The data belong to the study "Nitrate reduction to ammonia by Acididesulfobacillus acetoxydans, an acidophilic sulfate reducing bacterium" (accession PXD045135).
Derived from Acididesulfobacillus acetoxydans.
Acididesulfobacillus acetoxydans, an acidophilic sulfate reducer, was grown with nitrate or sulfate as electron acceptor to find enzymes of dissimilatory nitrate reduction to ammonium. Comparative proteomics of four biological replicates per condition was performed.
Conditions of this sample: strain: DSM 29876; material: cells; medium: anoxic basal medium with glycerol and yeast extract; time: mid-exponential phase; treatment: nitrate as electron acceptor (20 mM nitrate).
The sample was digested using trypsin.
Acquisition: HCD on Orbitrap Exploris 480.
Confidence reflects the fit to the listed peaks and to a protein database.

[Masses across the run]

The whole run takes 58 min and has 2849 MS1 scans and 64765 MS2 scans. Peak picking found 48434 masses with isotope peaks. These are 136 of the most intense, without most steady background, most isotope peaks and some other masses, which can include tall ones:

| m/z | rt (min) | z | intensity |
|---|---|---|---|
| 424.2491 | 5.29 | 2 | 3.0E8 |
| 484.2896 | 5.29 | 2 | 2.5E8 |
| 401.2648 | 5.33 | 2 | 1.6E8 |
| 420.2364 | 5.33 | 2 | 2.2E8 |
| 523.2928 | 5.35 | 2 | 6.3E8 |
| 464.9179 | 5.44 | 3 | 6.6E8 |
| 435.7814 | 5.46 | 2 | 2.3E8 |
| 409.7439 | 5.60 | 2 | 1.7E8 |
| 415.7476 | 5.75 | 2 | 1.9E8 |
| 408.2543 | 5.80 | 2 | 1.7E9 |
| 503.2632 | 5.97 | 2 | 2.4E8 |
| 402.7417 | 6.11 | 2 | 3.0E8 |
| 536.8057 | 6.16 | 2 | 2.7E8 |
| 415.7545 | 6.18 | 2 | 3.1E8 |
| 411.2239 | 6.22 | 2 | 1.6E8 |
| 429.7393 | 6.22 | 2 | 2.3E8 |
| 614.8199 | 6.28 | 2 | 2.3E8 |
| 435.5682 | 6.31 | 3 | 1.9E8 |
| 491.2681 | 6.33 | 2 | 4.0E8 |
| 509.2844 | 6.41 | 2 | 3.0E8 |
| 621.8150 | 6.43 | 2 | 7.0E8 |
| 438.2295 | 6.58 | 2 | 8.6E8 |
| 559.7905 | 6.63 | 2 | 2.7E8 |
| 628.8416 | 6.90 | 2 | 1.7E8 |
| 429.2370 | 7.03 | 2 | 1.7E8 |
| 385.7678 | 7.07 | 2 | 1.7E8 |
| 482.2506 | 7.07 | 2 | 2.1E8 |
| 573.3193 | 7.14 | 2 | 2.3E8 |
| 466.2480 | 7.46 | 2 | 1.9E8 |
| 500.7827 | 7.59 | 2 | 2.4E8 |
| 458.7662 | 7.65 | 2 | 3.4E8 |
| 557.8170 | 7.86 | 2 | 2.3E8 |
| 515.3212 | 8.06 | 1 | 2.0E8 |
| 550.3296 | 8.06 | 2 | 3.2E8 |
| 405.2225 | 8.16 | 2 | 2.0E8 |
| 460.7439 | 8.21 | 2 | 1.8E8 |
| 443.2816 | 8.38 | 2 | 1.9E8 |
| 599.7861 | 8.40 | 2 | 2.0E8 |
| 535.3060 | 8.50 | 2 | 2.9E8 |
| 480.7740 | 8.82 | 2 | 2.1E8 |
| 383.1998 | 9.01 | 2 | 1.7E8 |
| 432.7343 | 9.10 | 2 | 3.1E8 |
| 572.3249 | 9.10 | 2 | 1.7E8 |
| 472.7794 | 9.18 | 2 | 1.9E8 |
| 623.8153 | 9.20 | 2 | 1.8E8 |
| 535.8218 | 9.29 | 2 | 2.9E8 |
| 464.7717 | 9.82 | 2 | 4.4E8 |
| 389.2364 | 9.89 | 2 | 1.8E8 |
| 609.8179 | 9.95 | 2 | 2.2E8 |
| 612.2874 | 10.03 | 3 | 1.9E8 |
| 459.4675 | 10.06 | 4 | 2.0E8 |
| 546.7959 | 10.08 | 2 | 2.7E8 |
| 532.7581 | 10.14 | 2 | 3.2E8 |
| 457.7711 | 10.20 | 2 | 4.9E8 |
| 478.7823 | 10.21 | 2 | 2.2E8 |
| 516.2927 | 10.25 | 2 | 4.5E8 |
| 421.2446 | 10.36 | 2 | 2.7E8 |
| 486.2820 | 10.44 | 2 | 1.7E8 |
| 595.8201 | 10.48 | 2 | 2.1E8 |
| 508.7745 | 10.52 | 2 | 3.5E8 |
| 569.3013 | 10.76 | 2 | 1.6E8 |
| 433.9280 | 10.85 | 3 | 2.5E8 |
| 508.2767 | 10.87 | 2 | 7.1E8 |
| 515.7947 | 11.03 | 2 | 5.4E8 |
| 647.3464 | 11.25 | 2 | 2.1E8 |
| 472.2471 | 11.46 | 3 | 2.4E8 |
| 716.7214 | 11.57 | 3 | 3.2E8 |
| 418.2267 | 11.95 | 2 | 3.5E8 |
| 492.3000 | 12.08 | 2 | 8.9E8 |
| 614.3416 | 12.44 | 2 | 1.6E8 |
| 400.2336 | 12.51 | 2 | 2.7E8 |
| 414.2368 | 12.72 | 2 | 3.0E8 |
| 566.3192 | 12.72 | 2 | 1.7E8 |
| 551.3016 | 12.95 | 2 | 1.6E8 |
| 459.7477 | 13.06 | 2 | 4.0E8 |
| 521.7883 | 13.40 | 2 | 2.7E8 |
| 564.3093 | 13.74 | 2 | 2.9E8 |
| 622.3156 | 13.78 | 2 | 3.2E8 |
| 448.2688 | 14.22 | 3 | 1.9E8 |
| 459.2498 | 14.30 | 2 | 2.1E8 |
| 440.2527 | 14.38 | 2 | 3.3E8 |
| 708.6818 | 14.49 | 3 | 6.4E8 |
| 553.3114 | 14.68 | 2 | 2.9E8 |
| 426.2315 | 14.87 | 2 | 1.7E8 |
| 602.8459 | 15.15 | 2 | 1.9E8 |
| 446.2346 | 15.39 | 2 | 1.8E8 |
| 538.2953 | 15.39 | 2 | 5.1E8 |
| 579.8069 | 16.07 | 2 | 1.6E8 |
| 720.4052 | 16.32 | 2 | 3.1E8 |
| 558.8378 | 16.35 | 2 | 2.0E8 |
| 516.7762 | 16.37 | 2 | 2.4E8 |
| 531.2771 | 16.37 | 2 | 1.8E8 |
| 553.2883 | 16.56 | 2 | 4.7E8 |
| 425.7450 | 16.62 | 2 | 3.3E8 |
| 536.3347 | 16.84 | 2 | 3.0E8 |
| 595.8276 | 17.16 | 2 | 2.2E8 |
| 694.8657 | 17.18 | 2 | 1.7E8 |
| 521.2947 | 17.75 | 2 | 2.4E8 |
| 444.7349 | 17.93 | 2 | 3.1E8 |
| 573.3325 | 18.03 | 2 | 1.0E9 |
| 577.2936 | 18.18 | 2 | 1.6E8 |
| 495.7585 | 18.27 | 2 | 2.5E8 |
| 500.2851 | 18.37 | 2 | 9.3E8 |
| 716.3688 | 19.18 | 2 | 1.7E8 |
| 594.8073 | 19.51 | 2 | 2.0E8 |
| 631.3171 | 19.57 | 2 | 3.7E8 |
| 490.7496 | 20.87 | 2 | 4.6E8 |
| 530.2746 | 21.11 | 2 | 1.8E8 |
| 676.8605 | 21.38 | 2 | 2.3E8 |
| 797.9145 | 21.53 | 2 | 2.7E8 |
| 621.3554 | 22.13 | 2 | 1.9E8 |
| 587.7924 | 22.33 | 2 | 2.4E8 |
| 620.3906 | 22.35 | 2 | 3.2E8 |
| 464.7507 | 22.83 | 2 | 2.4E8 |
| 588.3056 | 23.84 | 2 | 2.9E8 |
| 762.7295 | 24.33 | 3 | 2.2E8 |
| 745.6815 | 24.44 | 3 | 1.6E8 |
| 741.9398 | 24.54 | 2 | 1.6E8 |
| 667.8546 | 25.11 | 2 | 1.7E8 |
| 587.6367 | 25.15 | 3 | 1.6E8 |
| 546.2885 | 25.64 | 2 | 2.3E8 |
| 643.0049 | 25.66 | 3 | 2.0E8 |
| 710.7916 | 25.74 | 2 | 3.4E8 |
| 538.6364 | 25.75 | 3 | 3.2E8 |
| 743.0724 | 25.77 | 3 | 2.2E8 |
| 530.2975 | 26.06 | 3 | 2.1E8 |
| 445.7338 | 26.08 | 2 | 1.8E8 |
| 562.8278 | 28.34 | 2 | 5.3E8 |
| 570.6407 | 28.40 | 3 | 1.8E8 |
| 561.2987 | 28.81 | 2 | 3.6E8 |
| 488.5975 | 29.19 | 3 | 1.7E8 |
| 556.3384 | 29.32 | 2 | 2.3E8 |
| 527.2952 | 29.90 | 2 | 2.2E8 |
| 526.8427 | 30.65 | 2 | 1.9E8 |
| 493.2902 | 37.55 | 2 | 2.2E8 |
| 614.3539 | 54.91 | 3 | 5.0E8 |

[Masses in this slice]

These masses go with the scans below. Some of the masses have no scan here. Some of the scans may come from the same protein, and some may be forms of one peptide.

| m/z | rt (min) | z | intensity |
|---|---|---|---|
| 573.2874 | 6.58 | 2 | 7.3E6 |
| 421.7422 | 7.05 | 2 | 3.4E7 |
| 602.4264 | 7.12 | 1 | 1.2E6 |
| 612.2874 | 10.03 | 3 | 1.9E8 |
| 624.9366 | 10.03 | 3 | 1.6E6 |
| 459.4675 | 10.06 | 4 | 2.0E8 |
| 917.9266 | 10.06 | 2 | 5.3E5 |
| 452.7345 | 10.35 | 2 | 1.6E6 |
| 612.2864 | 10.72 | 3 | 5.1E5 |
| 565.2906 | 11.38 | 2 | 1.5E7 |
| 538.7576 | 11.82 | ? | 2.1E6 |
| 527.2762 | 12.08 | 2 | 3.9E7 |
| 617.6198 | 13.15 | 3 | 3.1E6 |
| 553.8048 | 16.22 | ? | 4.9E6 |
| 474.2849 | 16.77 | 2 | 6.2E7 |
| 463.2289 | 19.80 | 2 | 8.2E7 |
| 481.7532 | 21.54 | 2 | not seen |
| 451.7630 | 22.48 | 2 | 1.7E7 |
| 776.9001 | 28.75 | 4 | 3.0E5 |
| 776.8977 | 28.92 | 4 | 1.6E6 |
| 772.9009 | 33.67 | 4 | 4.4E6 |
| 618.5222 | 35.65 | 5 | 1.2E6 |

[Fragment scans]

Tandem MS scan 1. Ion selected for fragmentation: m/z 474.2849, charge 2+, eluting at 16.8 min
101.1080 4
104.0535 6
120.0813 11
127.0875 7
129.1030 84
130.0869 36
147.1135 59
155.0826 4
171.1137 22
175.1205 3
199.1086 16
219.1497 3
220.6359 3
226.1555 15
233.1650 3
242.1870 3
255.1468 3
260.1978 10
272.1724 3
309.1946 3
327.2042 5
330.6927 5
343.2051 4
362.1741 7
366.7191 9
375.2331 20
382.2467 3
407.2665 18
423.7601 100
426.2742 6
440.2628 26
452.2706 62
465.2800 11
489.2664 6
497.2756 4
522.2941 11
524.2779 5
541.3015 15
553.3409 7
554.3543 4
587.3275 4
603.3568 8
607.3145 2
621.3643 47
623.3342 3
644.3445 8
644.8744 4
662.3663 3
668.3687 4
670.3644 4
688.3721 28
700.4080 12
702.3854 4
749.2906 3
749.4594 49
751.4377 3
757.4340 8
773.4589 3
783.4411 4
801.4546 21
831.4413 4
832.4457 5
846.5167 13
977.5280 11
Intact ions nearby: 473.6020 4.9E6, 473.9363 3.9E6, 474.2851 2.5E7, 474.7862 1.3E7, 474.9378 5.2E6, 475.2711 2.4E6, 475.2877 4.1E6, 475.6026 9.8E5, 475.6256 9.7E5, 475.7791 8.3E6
Peak identities:
- 423.7601: y7^2
- 129.1030: y1-18
- 147.1135: y1
- 749.4594: y6
- 621.3643: y5
- 130.0869: y1-17
- 688.3721: b6
- 171.1137: a2
- 801.4546: b7
- 375.2331: y6^2
- 407.2665: y3
- 199.1086: b2
- 226.1555: internal-PK
- 541.3015: b5
- 846.5167: y7
- 700.4080: internal-PKVDFL
- 120.0813: Imm-F
- 522.2941: y4
- 465.2800: prec-18^2
- 260.1978: y2
- 366.7191: y6-17^2
- 603.3568: y5-18
- 362.1741: internal-VDF
- 426.2742: b4
- 327.2042: b3
- 524.2779: b5-17
- 783.4411: b7-18
- 670.3644: b6-18
- 101.1080: Imm-K
- 309.1946: b3-18
- 242.1870: y2-18
- 773.4589: a7
Candidate: TPKVDFLK
Reliability: very high, 99%
Next best: none found
Source protein: Formate--tetrahydrofolate ligase (fhs, A0A8S0VVP6)

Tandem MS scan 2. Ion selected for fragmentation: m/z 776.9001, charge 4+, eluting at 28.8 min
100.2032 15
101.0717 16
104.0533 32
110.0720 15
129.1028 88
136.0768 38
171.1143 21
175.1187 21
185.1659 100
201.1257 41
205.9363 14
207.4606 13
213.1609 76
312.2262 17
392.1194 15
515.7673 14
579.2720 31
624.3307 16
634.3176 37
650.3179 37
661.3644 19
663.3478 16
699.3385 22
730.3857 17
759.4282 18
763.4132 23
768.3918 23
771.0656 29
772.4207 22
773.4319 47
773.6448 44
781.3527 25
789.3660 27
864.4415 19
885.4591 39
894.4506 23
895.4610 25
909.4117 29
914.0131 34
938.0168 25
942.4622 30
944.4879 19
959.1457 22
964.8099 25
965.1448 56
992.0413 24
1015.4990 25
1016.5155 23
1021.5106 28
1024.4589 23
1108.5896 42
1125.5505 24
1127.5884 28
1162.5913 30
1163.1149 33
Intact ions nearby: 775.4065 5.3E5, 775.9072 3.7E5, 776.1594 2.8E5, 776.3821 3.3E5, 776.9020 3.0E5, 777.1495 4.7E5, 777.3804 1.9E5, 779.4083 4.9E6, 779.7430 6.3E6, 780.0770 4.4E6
Peak identities:
- 185.1659: a2
- 213.1609: b2
- 965.1448: y26^3+i
- 136.0768: Imm-Y
- 650.3179: y5
- 104.0533: Imm-M
- 579.2720: y4
- 1162.5913: b22^2
- 909.4117: y8
- 964.8099: y26^3
- 781.3527: y6
- 772.4207: b7-17
- 175.1187: y1
- 661.3644: b6
- 312.2262: b3
- 110.0720: Imm-H
Candidate: IVVAYDKTGKPITTHDLEVDGAMAAWM[+15.9949]R
Reliability: moderate, 80%
Next best: IVVAYDKTGKPITTHDLEVDGAM[+15.9949]AAWMR (very low, 10%)
The doubt is over which residue is modified.
Source protein: Formate--tetrahydrofolate ligase (fhs, A0A8S0VVP6)

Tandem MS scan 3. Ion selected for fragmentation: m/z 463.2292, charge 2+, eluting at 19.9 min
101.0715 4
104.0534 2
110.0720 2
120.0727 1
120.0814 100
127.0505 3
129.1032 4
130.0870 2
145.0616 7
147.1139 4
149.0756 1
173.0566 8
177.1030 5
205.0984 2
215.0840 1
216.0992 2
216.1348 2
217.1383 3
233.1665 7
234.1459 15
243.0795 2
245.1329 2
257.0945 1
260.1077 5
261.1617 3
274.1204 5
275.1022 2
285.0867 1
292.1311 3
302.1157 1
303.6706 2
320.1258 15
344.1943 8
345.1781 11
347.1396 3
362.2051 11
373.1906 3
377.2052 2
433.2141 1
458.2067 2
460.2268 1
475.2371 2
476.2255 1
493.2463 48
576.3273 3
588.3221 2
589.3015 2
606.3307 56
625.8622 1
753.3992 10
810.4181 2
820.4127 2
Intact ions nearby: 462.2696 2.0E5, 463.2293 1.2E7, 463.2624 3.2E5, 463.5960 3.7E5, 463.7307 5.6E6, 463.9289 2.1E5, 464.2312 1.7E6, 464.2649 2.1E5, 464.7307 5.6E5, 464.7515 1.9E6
Peak identities:
- 120.0814: Imm-F
- 606.3307: y5
- 493.2463: y4
- 234.1459: y2
- 320.1258: b3
- 345.1781: y3-17
- 362.2051: y3
- 753.3992: y6
- 173.0566: b2
- 344.1943: y3-18
- 145.0616: a2
- 233.1665: internal-FL-28
- 260.1077: internal-MQ
- 177.1030: internal-GF-28
- 101.0715: Imm-Q
- 129.1032: y1-18
- 147.1139: y1
- 373.1906: internal-LMQ
- 261.1617: internal-FL
- 217.1383: internal-LM-28
- 347.1396: internal-MQS
- 292.1311: a3
- 245.1329: internal-LM
- 104.0534: Imm-M
- 216.1348: y2-18
- 810.4181: y7
- 589.3015: y5-17
- 588.3221: y5-18
- 216.0992: internal-QS
- 130.0870: y1-17
- 475.2371: y4-18
- 205.0984: internal-GF
- 377.2052: y6^2
- 303.6706: y5^2
- 433.2141: b4
- 460.2268: internal-LMQS
- 302.1157: b3-18
Candidate: DGFLMQSK
Reliability: very high, 99%
Next best: none found
Source protein: Formate--tetrahydrofolate ligase (fhs, A0A8S0VVP6)

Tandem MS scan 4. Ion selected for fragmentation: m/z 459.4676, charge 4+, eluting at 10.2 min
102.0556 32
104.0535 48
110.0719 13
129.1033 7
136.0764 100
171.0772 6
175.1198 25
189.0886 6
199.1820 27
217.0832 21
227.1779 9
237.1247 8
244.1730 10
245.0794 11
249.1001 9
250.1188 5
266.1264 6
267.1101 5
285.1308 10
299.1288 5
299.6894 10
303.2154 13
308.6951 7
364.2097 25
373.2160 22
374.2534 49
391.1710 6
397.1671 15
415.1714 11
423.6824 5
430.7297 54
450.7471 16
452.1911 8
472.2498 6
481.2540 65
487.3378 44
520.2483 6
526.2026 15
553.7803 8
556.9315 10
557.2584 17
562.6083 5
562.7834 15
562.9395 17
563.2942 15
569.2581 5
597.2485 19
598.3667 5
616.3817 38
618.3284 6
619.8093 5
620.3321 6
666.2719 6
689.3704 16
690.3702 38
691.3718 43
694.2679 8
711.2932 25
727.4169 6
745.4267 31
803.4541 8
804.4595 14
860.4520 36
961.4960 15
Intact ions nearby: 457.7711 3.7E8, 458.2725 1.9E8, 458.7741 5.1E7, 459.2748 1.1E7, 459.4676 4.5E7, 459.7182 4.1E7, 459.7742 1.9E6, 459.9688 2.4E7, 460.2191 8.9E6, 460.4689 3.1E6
Peak identities:
- 136.0764: Imm-Y
- 481.2540: y8^2
- 430.7297: y7^2
- 374.2534: y3
- 104.0535: Imm-M
- 487.3378: y4
- 616.3817: y5
- 860.4520: y7
- 102.0556: Imm-E
- 745.4267: y6
- 364.2097: y6-18^2
- 175.1198: y1
- 711.2932: b6
- 373.2160: y6^2
- 217.0832: internal-TD
- 597.2485: b5
- 961.4960: y8
- 562.7834: y9^2
- 397.1671: b3
- 303.2154: y2
- 110.0719: Imm-H
- 245.0794: internal-DE
- 299.6894: y5-18^2
- 244.1730: y4^2
- 249.1001: internal-HE-18
- 694.2679: b6-17
- 553.7803: y9-18^2
- 452.1911: internal-HEAN
- 308.6951: y5^2
- 727.4169: y6-18
- 472.2498: y8-18^2
- 266.1264: internal-QH
- 189.0886: internal-TD-28
- 299.1288: b5^2
- 267.1101: internal-HE
- 619.8093: y10^2
- 598.3667: y5-18
Candidate: MQHEANYTDEELAKR
Reliability: very high, 99%
Next best: none found
Source protein: Formate--tetrahydrofolate ligase (fhs, A0A8S0VVP6)

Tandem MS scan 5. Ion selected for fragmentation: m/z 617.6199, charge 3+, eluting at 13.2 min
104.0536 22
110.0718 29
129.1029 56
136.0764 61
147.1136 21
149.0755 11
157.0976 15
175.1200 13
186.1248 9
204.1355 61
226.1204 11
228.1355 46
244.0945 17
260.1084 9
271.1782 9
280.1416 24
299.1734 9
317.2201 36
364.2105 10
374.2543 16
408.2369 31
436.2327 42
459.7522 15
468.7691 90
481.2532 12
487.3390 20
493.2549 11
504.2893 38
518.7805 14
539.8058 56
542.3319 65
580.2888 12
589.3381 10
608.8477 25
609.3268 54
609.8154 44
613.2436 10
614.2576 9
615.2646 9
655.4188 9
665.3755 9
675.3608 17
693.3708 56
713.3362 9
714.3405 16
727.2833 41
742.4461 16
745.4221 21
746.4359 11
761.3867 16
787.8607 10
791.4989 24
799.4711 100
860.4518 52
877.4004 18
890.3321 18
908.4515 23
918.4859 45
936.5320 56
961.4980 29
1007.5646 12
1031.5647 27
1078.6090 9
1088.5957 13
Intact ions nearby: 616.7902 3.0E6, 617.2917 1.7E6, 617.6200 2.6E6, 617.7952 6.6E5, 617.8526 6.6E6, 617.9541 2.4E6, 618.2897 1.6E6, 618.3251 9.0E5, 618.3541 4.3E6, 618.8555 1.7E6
Relative to scan 4, this peptide measures about 16.00 Da heavier. Recurring here: that scan's y1, y3, y4, y6, y7, y8 and y8^2. Moved by the same mass: scan 4's b5 to 613.2436, b6 to 727.2833.
Peak identities:
- 136.0764: Imm-Y
- 860.4518: y7
- 727.2833: b6
- 961.4980: y8
- 110.0718: Imm-H
- 104.0536: Imm-M
- 745.4221: y6
- 487.3390: y4
- 374.2543: y3
- 175.1200: y1
- 481.2532: y8^2
- 613.2436: b5
- 364.2105: y6-18^2
Candidate: M[+15.9949]QHEANYTDEELAKR
Reliability: very high, 98%
Next best: none found
Source protein: Formate--tetrahydrofolate ligase (fhs, A0A8S0VVP6)
Likely co-fragmented peptide: GVAAHGSLPQLGK, 2+, precursor 617.85. Ions: y1 147.1136, b2 157.0976, y2 204.1355, b3 228.1355, b4 299.1734, y3 317.2201, b5 436.2327, b6 493.2549, y5 542.3319, b7 580.2888, y6 655.4188, b8 693.3708, y7 742.4461, y8 799.4711, b10 918.4859, y9 936.5320, y10 1007.5646, b11 1031.5647, y11 1078.6090, b12 1088.5957

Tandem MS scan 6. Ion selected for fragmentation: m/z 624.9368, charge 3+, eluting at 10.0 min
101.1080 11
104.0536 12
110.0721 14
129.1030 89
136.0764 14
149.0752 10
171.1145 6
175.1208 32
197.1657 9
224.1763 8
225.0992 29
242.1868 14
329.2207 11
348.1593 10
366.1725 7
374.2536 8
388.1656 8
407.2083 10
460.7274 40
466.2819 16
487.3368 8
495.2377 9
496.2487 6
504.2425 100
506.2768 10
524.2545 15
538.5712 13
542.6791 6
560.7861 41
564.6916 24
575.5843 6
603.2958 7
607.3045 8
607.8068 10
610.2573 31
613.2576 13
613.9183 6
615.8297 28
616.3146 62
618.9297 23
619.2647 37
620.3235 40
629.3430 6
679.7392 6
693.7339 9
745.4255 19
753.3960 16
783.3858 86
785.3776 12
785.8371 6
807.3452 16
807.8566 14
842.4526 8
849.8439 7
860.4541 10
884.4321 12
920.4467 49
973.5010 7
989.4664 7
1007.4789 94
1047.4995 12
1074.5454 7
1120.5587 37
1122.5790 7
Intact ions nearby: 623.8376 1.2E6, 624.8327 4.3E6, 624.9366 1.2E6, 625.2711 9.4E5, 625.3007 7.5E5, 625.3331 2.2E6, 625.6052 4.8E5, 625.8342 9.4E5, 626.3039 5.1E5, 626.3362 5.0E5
Peak identities:
- 619.2647: prec-17^3
- 175.1208: y1
- 564.6916: b9^2
- 618.9297: prec-18^3
- 745.4255: y6
- 807.3452: y13^2
- 136.0764: Imm-Y
- 110.0721: Imm-H
- 538.5712: y13^3
- 104.0536: Imm-M
- 101.1080: Imm-K
- 860.4541: y7
- 693.7339: b11^2
- 374.2536: y3
- 487.3368: y4
- 842.4526: y7-18
- 849.8439: b14^2
Candidate: MQHEANYTDEELAKR + a calcium ion in place of two protons (+37.947 Da) (site open)
Reliability: low, 40%
Next best: none found
Source protein: Formate--tetrahydrofolate ligase (fhs, A0A8S0VVP6), if the peptide is right

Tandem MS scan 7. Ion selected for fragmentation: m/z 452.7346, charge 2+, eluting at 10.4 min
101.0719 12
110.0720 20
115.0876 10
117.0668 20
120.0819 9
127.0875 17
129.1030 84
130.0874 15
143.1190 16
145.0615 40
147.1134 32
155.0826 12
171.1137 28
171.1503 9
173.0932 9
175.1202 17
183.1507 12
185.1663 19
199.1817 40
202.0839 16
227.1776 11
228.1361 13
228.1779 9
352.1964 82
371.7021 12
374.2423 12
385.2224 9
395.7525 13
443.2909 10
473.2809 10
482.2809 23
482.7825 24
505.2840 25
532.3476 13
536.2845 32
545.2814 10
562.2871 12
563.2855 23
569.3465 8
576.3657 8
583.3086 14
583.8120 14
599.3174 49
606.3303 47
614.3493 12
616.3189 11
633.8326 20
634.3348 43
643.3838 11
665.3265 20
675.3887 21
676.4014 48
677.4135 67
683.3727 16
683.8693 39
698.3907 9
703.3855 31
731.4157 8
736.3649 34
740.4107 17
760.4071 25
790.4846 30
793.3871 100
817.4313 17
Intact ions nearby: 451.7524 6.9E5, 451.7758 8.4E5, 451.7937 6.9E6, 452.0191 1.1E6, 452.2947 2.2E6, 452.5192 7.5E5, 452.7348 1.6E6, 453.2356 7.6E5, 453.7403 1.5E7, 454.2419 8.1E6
Peak identities:
- 129.1030: y1-18
- 352.1964: y6^2
- 606.3303: y5
- 145.0615: b2
- 147.1134: y1
- 703.3855: y6
- 760.4071: y7
- 505.2840: y4
- 117.0668: a2
- 817.4313: y8
- 202.0839: b3
- 130.0874: y1-17
- 371.7021: y7-18^2
- 374.2423: y3
Candidate: SGGPTMNIK
Reliability: very high, 99%
Next best: none found
Source protein: Formate--tetrahydrofolate ligase (fhs, A0A8S0VVP6)

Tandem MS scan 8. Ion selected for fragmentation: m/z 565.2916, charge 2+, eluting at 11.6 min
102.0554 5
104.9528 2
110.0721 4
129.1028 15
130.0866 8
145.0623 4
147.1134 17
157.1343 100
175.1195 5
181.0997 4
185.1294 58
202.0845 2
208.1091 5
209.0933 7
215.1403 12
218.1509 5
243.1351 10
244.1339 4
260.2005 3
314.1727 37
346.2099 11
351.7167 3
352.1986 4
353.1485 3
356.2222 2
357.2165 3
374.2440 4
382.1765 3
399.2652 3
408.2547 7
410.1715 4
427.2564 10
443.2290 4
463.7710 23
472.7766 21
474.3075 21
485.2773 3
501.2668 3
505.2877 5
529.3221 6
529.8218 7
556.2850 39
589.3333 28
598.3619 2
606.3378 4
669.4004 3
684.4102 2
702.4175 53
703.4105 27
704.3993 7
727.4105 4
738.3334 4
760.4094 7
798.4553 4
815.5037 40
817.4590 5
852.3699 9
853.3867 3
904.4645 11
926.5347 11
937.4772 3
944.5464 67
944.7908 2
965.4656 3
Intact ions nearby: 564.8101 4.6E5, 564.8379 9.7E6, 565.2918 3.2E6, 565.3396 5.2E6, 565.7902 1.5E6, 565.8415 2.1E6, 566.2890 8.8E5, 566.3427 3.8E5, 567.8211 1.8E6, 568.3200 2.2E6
Against scan 7, the neutral mass is about 225.11 Da heavier. Recurring here: scan 7's y1, y3, y4, y5, y6^2 and y7.
Peak identities:
- 556.2850: prec-18^2
- 147.1134: y1
- 129.1028: y1-18
- 904.4645: y9
- 852.3699: b9-18
- 130.0866: y1-17
- 760.4094: y7
- 209.0933: b2-17
- 208.1091: b2-18
- 505.2877: y4
- 606.3378: y5
- 352.1986: y6^2
- 374.2440: y3
- 738.3334: b8-18
- 410.1715: b5-17
- 353.1485: b4-17
- 965.4656: b10-18
- 357.2165: y3-17
- 260.2005: y2
- 501.2668: y10^2
Candidate: QPSGGPTMNIK
Reliability: very high, 99%
Next best: none found
Source protein: Formate--tetrahydrofolate ligase (fhs, A0A8S0VVP6)

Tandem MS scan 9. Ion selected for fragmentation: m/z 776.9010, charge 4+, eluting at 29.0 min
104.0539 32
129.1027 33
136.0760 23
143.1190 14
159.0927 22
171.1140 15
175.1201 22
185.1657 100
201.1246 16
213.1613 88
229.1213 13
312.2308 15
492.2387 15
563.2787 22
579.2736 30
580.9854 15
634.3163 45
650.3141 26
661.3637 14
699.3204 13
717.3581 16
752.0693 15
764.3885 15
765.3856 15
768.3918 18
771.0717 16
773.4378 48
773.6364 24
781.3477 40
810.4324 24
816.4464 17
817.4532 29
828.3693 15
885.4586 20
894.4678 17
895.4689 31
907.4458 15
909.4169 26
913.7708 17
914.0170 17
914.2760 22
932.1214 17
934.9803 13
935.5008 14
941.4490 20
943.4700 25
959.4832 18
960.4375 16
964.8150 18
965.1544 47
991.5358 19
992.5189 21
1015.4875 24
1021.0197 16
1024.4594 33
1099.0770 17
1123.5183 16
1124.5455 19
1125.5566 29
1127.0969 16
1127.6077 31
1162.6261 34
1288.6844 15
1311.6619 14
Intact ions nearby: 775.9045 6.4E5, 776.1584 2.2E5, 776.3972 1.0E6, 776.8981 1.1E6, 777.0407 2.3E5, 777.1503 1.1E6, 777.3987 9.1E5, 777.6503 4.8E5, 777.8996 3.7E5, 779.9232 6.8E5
Peak identities:
- 185.1657: a2
- 213.1613: b2
- 965.1544: y26^3+i
- 634.3163: y5
- 781.3477: y6
- 1162.6261: b22^2
- 1024.4594: y9
- 104.0539: Imm-M
- 1127.6077: b21^2+i
- 909.4169: y8
- 1015.4875: y18^2
- 136.0760: Imm-Y
- 563.2787: y4
- 175.1201: y1
- 159.0927: Imm-W
- 991.5358: b18^2
- 964.8150: y26^3
- 1127.0969: b21^2
- 717.3581: y6-64
- 960.4375: y9-64
- 1123.5183: y10
- 492.2387: y3
- 312.2308: b3
- 661.3637: b6
Candidate: IVVAYDKTGKPITTHDLEVDGAM[+15.9949]AAWMR
Reliability: moderate, 65%
Next best: IVVAYDKTGKPITTHDLEVDGAMAAWM[+15.9949]R (very low, 20%)
The doubt is over which residue is modified.
Source protein: Formate--tetrahydrofolate ligase (fhs, A0A8S0VVP6)

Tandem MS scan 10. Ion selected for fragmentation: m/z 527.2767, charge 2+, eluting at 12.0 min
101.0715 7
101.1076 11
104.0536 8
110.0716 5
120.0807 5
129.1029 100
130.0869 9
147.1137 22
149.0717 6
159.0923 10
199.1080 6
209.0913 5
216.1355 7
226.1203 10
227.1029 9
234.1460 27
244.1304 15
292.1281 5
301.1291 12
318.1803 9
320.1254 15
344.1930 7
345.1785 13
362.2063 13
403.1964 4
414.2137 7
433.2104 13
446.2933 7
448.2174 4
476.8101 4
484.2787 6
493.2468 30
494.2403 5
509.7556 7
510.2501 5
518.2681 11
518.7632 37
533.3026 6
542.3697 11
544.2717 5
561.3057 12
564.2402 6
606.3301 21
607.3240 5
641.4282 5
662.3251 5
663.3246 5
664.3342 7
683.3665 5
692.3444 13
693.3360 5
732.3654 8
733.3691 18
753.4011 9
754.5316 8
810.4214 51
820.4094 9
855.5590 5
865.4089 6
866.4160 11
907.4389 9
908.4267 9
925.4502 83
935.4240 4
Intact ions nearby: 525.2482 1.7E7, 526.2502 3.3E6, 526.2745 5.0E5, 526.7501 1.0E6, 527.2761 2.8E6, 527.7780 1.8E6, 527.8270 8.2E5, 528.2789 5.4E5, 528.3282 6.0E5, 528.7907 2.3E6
Against scan 3, this peptide measures about 128.10 Da heavier. Shared peaks include that scan's y1, y2, y3, y4, y5, y6 and y7. Moved by the same mass: that scan's b3 to 448.2174 (b4 here), b4 to 561.3057 (b5 here).
Peak identities:
- 129.1029: y1-18
- 925.4502: y8
- 810.4214: y7
- 518.7632: prec-17^2
- 493.2468: y4
- 234.1460: y2
- 147.1137: y1
- 606.3301: y5
- 244.1304: b2
- 320.1254: internal-DGF
- 692.3444: b6
- 362.2063: y3
- 345.1785: y3-17
- 433.2104: internal-DGFL
- 561.3057: b5
- 518.2681: prec-18^2
- 101.1076: a1
- 226.1203: b2-18
- 130.0869: y1-17
- 820.4094: b7
- 908.4267: y8-17
- 907.4389: b8
- 318.1803: internal-GFL
- 753.4011: y6
- 227.1029: b2-17
- 104.0536: Imm-M
- 101.0715: Imm-Q
- 344.1930: y3-18
- 216.1355: a2
- 120.0807: Imm-F
- 448.2174: b4
Candidate: KDGFLMQSK
Reliability: very high, 99%
Next best: none found
Source protein: Formate--tetrahydrofolate ligase (fhs, A0A8S0VVP6)

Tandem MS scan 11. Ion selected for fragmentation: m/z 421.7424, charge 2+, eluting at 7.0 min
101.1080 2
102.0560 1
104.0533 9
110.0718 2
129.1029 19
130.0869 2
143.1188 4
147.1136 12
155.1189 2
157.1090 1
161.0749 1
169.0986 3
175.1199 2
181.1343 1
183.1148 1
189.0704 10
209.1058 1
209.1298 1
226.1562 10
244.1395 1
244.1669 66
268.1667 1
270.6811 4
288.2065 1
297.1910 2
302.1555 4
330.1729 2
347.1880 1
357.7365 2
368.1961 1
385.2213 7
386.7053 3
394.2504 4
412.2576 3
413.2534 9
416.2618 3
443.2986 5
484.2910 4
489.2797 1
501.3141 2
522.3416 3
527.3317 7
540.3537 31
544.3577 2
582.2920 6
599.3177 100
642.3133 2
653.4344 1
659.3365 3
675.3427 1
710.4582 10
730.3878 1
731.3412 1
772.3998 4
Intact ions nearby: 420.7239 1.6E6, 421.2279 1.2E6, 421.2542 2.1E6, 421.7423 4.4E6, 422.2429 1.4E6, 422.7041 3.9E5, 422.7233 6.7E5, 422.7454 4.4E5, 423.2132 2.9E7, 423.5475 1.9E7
Peak identities:
- 599.3177: b5
- 244.1669: y2
- 129.1029: y1-18
- 147.1136: y1
- 226.1562: y2-18
- 385.2213: b3
- 582.2920: b5-17
- 484.2910: b4
- 130.0869: y1-17
- 101.1080: Imm-K
- 368.1961: b3-17
Candidate: RLDVDPK
Reliability: very high, 99%
Next best: none found
Source protein: Formate--tetrahydrofolate ligase (fhs, A0A8S0VVP6)
Likely co-fragmented peptide: MGLPPAKK, 2+, precursor 421.25. Ions: b2 189.0704, b3 302.1555, y4 443.2986, y5 540.3537, y6 653.4344, y7 710.4582

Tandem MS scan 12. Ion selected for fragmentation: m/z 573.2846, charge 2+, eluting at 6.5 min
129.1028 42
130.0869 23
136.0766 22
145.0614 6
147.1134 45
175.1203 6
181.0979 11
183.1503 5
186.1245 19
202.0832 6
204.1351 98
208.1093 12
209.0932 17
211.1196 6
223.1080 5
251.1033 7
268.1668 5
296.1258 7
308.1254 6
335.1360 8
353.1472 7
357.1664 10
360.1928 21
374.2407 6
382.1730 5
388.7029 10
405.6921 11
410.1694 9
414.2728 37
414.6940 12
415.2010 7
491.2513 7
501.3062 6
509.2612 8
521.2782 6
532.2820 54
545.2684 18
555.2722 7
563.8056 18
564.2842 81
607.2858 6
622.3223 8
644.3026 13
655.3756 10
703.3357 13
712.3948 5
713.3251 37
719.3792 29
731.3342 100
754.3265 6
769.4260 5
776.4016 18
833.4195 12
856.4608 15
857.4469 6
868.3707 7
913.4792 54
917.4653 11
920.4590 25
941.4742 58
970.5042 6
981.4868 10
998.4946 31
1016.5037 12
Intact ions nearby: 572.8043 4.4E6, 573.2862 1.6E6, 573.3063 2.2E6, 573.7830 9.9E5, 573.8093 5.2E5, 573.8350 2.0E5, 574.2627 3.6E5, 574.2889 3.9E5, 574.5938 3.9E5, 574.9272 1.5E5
Against scan 8, the neutral mass is about 15.99 Da heavier. The peaks in common include scan 8's y1 and y3. Moved by the same mass, divided by the ion's charge: that scan's y4 to 521.2782, y5 to 622.3223, y6^2 to 360.1928, y7 to 776.4016, y9 to 920.4590.
Peak identities:
- 564.2842: prec-18^2
- 147.1134: y1
- 129.1028: y1-18
- 719.3792: y6
- 920.4590: y9
- 130.0869: y1-17
- 360.1928: y6^2
- 776.4016: y7
- 209.0932: b2-17
- 856.4608: y9-64
- 833.4195: y8
- 208.1093: b2-18
- 388.7029: y7^2
- 655.3756: y6-64
- 410.1694: b5-17
- 509.2612: y10^2
- 622.3223: y5
- 868.3707: b9-18
- 353.1472: b4-17
- 296.1258: b3-17
- 521.2782: y4
- 374.2407: y3
- 202.0832: internal-SGG
- 754.3265: b8-18
- 607.2858: b7-18
- 769.4260: y8-64
Candidate: QPSGGPTM[+15.9949]NIK
Reliability: high, 90%
Next best: none found
Source protein: Formate--tetrahydrofolate ligase (fhs, A0A8S0VVP6)
Likely co-fragmented peptide: ARESEASPLGK, 2+, precursor 572.80. Ions: y2 204.1351, y4 414.2728, y5 501.3062, b6 644.3026, b7 731.3342, y9 917.4653, b9 941.4742, b10 998.4946

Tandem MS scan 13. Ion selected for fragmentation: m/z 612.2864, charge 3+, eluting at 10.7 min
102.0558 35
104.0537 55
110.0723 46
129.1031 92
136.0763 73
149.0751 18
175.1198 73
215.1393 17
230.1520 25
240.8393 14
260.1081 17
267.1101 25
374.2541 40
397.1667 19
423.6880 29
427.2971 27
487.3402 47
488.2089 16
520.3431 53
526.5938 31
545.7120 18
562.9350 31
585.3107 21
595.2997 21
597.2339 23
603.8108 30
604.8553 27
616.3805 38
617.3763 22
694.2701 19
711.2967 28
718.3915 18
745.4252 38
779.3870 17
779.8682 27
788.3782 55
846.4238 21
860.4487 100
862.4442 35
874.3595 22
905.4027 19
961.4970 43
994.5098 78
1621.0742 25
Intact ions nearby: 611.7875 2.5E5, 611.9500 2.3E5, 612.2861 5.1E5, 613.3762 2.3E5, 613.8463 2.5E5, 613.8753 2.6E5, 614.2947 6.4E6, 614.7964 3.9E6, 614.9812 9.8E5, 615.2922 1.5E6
Same neutral mass as scan 4, in a different charge state. Recurring here: that scan's b6, y1, y3, y4, y5, y6, y7 and y8.
Peak identities:
- 860.4487: y7
- 175.1198: y1
- 136.0763: Imm-Y
- 104.0537: Imm-M
- 788.3782: y13^2
- 487.3402: y4
- 110.0723: Imm-H
- 961.4970: y8
- 374.2541: y3
- 616.3805: y5
- 745.4252: y6
- 102.0558: Imm-E
- 711.2967: b6
- 779.8682: y13-17^2
- 267.1101: internal-HE
- 874.3595: b7
- 694.2701: b6-17
- 397.1667: b3
- 545.7120: b9^2
- 260.1081: b2
- 779.3870: y13-18^2
- 488.2089: b8^2
Candidate: MQHEANYTDEELAKR
Reliability: very high, 99%
Next best: none found
Source protein: Formate--tetrahydrofolate ligase (fhs, A0A8S0VVP6)

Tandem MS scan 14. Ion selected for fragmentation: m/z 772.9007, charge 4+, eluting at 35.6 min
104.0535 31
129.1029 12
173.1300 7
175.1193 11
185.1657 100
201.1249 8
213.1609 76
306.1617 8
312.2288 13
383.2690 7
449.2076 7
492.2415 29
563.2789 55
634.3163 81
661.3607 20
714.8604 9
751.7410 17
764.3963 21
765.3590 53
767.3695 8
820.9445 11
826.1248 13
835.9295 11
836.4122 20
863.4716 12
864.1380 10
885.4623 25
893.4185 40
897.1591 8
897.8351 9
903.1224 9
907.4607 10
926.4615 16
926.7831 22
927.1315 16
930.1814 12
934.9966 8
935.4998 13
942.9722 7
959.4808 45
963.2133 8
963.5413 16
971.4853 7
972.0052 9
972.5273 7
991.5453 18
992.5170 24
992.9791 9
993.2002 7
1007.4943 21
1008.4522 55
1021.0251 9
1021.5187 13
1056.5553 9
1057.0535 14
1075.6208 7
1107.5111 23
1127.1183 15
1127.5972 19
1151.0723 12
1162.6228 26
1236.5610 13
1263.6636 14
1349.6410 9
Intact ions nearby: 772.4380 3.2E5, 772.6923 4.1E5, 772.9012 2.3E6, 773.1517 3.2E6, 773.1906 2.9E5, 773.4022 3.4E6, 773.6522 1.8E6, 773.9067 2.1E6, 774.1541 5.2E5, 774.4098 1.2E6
Peak identities:
- 185.1657: a2
- 634.3163: y5
- 213.1609: b2
- 563.2789: y4
- 1008.4522: y9
- 765.3590: y6
- 959.4808: y26^3
- 893.4185: y8
- 104.0535: Imm-M
- 492.2415: y3
- 1162.6228: b22^2
- 992.5170: y27^3
- 1107.5111: y10
- 1007.4943: y18^2
- 661.3607: b6
- 991.5453: b18^2
- 751.7410: b21^3
- 926.4615: y25^3
- 1263.6636: b24^2
- 1236.5610: y11
- 312.2288: b3
- 175.1193: y1
- 1349.6410: y12
- 306.1617: y2
- 1075.6208: b10
- 383.2690: b4
- 449.2076: internal-VAYD
Candidate: IVVAYDKTGKPITTHDLEVDGAMAAWMR
Reliability: very high, 99%
Next best: none found
Source protein: Formate--tetrahydrofolate ligase (fhs, A0A8S0VVP6)

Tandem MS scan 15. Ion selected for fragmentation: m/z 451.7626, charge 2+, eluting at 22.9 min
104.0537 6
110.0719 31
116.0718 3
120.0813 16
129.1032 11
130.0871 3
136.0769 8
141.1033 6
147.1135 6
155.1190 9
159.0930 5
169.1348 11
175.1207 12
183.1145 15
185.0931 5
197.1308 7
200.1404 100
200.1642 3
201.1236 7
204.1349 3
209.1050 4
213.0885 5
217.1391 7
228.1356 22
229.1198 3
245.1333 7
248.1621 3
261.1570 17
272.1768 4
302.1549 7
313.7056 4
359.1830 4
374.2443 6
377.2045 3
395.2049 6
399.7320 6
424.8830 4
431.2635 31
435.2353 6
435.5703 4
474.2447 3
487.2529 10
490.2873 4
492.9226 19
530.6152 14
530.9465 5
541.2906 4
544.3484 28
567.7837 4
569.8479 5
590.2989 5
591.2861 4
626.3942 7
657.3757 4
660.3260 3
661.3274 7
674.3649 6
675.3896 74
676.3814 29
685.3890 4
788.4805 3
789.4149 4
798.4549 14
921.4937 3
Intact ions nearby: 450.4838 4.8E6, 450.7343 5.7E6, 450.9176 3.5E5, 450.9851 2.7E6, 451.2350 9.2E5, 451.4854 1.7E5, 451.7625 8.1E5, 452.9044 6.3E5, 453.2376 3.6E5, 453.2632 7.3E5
Peak identities:
- 200.1404: a2
- 675.3896: y7
- 431.2635: y5
- 544.3484: y6
- 228.1356: b2
- 261.1570: y3
- 129.1032: y1-18
- 217.1391: internal-IM-28
- 302.1549: internal-MIG
- 245.1333: internal-IM
- 374.2443: y4
- 104.0537: Imm-M
- 147.1135: y1
- 204.1349: y2
- 788.4805: y8
- 130.0871: y1-17
Candidate: NIMIGLGGK
Reliability: very high, 99%
Next best: none found
Source protein: Formate--tetrahydrofolate ligase (fhs, A0A8S0VVP6)

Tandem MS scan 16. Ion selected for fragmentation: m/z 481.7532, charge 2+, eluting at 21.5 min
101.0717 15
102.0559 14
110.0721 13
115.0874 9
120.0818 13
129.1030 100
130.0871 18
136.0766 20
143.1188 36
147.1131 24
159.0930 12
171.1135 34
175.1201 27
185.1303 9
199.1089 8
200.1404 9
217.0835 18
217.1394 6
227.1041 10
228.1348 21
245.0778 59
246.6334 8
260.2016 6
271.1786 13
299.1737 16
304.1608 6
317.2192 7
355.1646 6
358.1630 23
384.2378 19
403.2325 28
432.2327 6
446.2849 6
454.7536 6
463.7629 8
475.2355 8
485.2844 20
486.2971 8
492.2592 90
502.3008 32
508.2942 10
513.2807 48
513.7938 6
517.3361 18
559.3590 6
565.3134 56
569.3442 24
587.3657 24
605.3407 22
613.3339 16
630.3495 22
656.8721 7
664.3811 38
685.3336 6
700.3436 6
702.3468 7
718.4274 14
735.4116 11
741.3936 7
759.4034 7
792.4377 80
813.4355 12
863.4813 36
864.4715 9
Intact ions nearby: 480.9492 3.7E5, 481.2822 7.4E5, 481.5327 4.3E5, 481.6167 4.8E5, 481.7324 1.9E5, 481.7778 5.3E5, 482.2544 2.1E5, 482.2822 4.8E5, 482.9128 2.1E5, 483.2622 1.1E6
Peak identities:
- 492.2592: y4
- 245.0778: b2
- 175.1201: y1
- 358.1630: b3
- 605.3407: y5
- 136.0766: Imm-Y
- 217.0835: a2
- 102.0559: Imm-E
- 718.4274: y6
- 475.2355: y4-17
- 246.6334: y4^2
Candidate: DELIPYGR
Reliability: moderate, 65%
Next best: none found
Source protein: Formate--tetrahydrofolate ligase (fhs, A0A8S0VVP6), if the peptide is right
Likely co-fragmented peptide: VAGAVGFSVR, 2+, precursor 481.78. Ions: b2 171.1135, b3 228.1348, b4 299.1737, y4 508.2942, y5 565.3134, y6 664.3811, y8 792.4377, y9 863.4813

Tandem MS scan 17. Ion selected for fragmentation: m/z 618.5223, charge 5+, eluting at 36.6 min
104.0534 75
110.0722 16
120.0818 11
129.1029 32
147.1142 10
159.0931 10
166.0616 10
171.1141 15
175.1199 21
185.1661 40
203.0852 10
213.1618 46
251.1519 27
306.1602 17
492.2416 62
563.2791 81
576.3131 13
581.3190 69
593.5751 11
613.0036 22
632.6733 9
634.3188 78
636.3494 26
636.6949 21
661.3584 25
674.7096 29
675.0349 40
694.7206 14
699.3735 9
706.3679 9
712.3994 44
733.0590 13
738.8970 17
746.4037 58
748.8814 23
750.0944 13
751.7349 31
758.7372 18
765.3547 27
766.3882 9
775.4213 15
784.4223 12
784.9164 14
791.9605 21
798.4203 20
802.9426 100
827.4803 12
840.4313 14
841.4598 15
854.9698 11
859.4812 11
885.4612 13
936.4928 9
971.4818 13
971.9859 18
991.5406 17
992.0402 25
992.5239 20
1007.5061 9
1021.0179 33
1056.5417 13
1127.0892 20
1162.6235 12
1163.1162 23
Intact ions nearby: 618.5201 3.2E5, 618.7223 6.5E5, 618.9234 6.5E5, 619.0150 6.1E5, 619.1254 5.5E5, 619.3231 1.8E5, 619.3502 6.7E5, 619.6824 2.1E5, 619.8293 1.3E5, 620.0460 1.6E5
The same neutral mass as scan 14, at another charge. Recurring here: that scan's b21^3, b22^2, y1, y2, y3, y4, y5 and y6.
Peak identities:
- 563.2791: y4
- 634.3188: y5
- 104.0534: Imm-M
- 492.2416: y3
- 213.1618: b2
- 185.1661: a2
- 751.7349: b21^3
- 765.3547: y6
- 992.0402: b18^2+i
- 661.3584: b6
- 1163.1162: b22^2+i
- 175.1199: y1
- 1127.0892: b21^2
- 991.5406: b18^2
- 306.1602: y2
- 110.0722: Imm-H
- 775.4213: b22^3
- 1162.6235: b22^2
- 159.0931: Imm-W
Candidate: IVVAYDKTGKPITTHDLEVDGAMAAWMR
Reliability: high, 90%
Next best: none found
Source protein: Formate--tetrahydrofolate ligase (fhs, A0A8S0VVP6)

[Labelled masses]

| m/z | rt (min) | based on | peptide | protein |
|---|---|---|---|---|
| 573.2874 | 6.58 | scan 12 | QPSGGPTM[+15.9949]NIK | fhs |
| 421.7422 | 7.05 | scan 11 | RLDVDPK | fhs |
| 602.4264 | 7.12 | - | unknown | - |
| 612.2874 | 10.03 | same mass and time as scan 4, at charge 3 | MQHEANYTDEELAKR | fhs |
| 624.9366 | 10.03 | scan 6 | MQHEANYTDEELAKR and a calcium ion in place of two protons (+37.947 Da), position not fixed by the fragments (only a guess) | fhs, if the peptide is right |
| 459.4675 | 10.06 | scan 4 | MQHEANYTDEELAKR | fhs |
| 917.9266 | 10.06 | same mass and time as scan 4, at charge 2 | MQHEANYTDEELAKR | fhs |
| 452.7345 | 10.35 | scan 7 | SGGPTMNIK | fhs |
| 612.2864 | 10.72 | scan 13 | MQHEANYTDEELAKR | fhs |
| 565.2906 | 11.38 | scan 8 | QPSGGPTMNIK | fhs |
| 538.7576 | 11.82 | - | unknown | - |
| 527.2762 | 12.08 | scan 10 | KDGFLMQSK | fhs |
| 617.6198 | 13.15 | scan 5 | M[+15.9949]QHEANYTDEELAKR | fhs |
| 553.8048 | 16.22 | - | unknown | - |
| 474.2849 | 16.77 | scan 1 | TPKVDFLK | fhs |
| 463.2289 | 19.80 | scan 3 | DGFLMQSK | fhs |
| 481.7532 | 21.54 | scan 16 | DELIPYGR (uncertain) | fhs, if the peptide is right |
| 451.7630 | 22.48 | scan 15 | NIMIGLGGK | fhs |
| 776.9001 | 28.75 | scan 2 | IVVAYDKTGKPITTHDLEVDGAMAAWM[+15.9949]R (site uncertain) | fhs |
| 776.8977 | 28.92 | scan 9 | IVVAYDKTGKPITTHDLEVDGAM[+15.9949]AAWMR (site uncertain) | fhs |
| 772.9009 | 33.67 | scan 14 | IVVAYDKTGKPITTHDLEVDGAMAAWMR | fhs |
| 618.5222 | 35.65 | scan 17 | IVVAYDKTGKPITTHDLEVDGAMAAWMR | fhs |

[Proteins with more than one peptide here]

- Scans 1, 2, 3, 4, 5, 7, 8, 9, 10, 11, 12, 13, 14, 15 and 17: 9 peptides of Formate--tetrahydrofolate ligase (fhs, A0A8S0VVP6). These scans cover residues 44-51, 103-113, 156-170, 174-180, 197-214 and 243-270 of its 586 residues. Scans 6 and 16 may belong here too.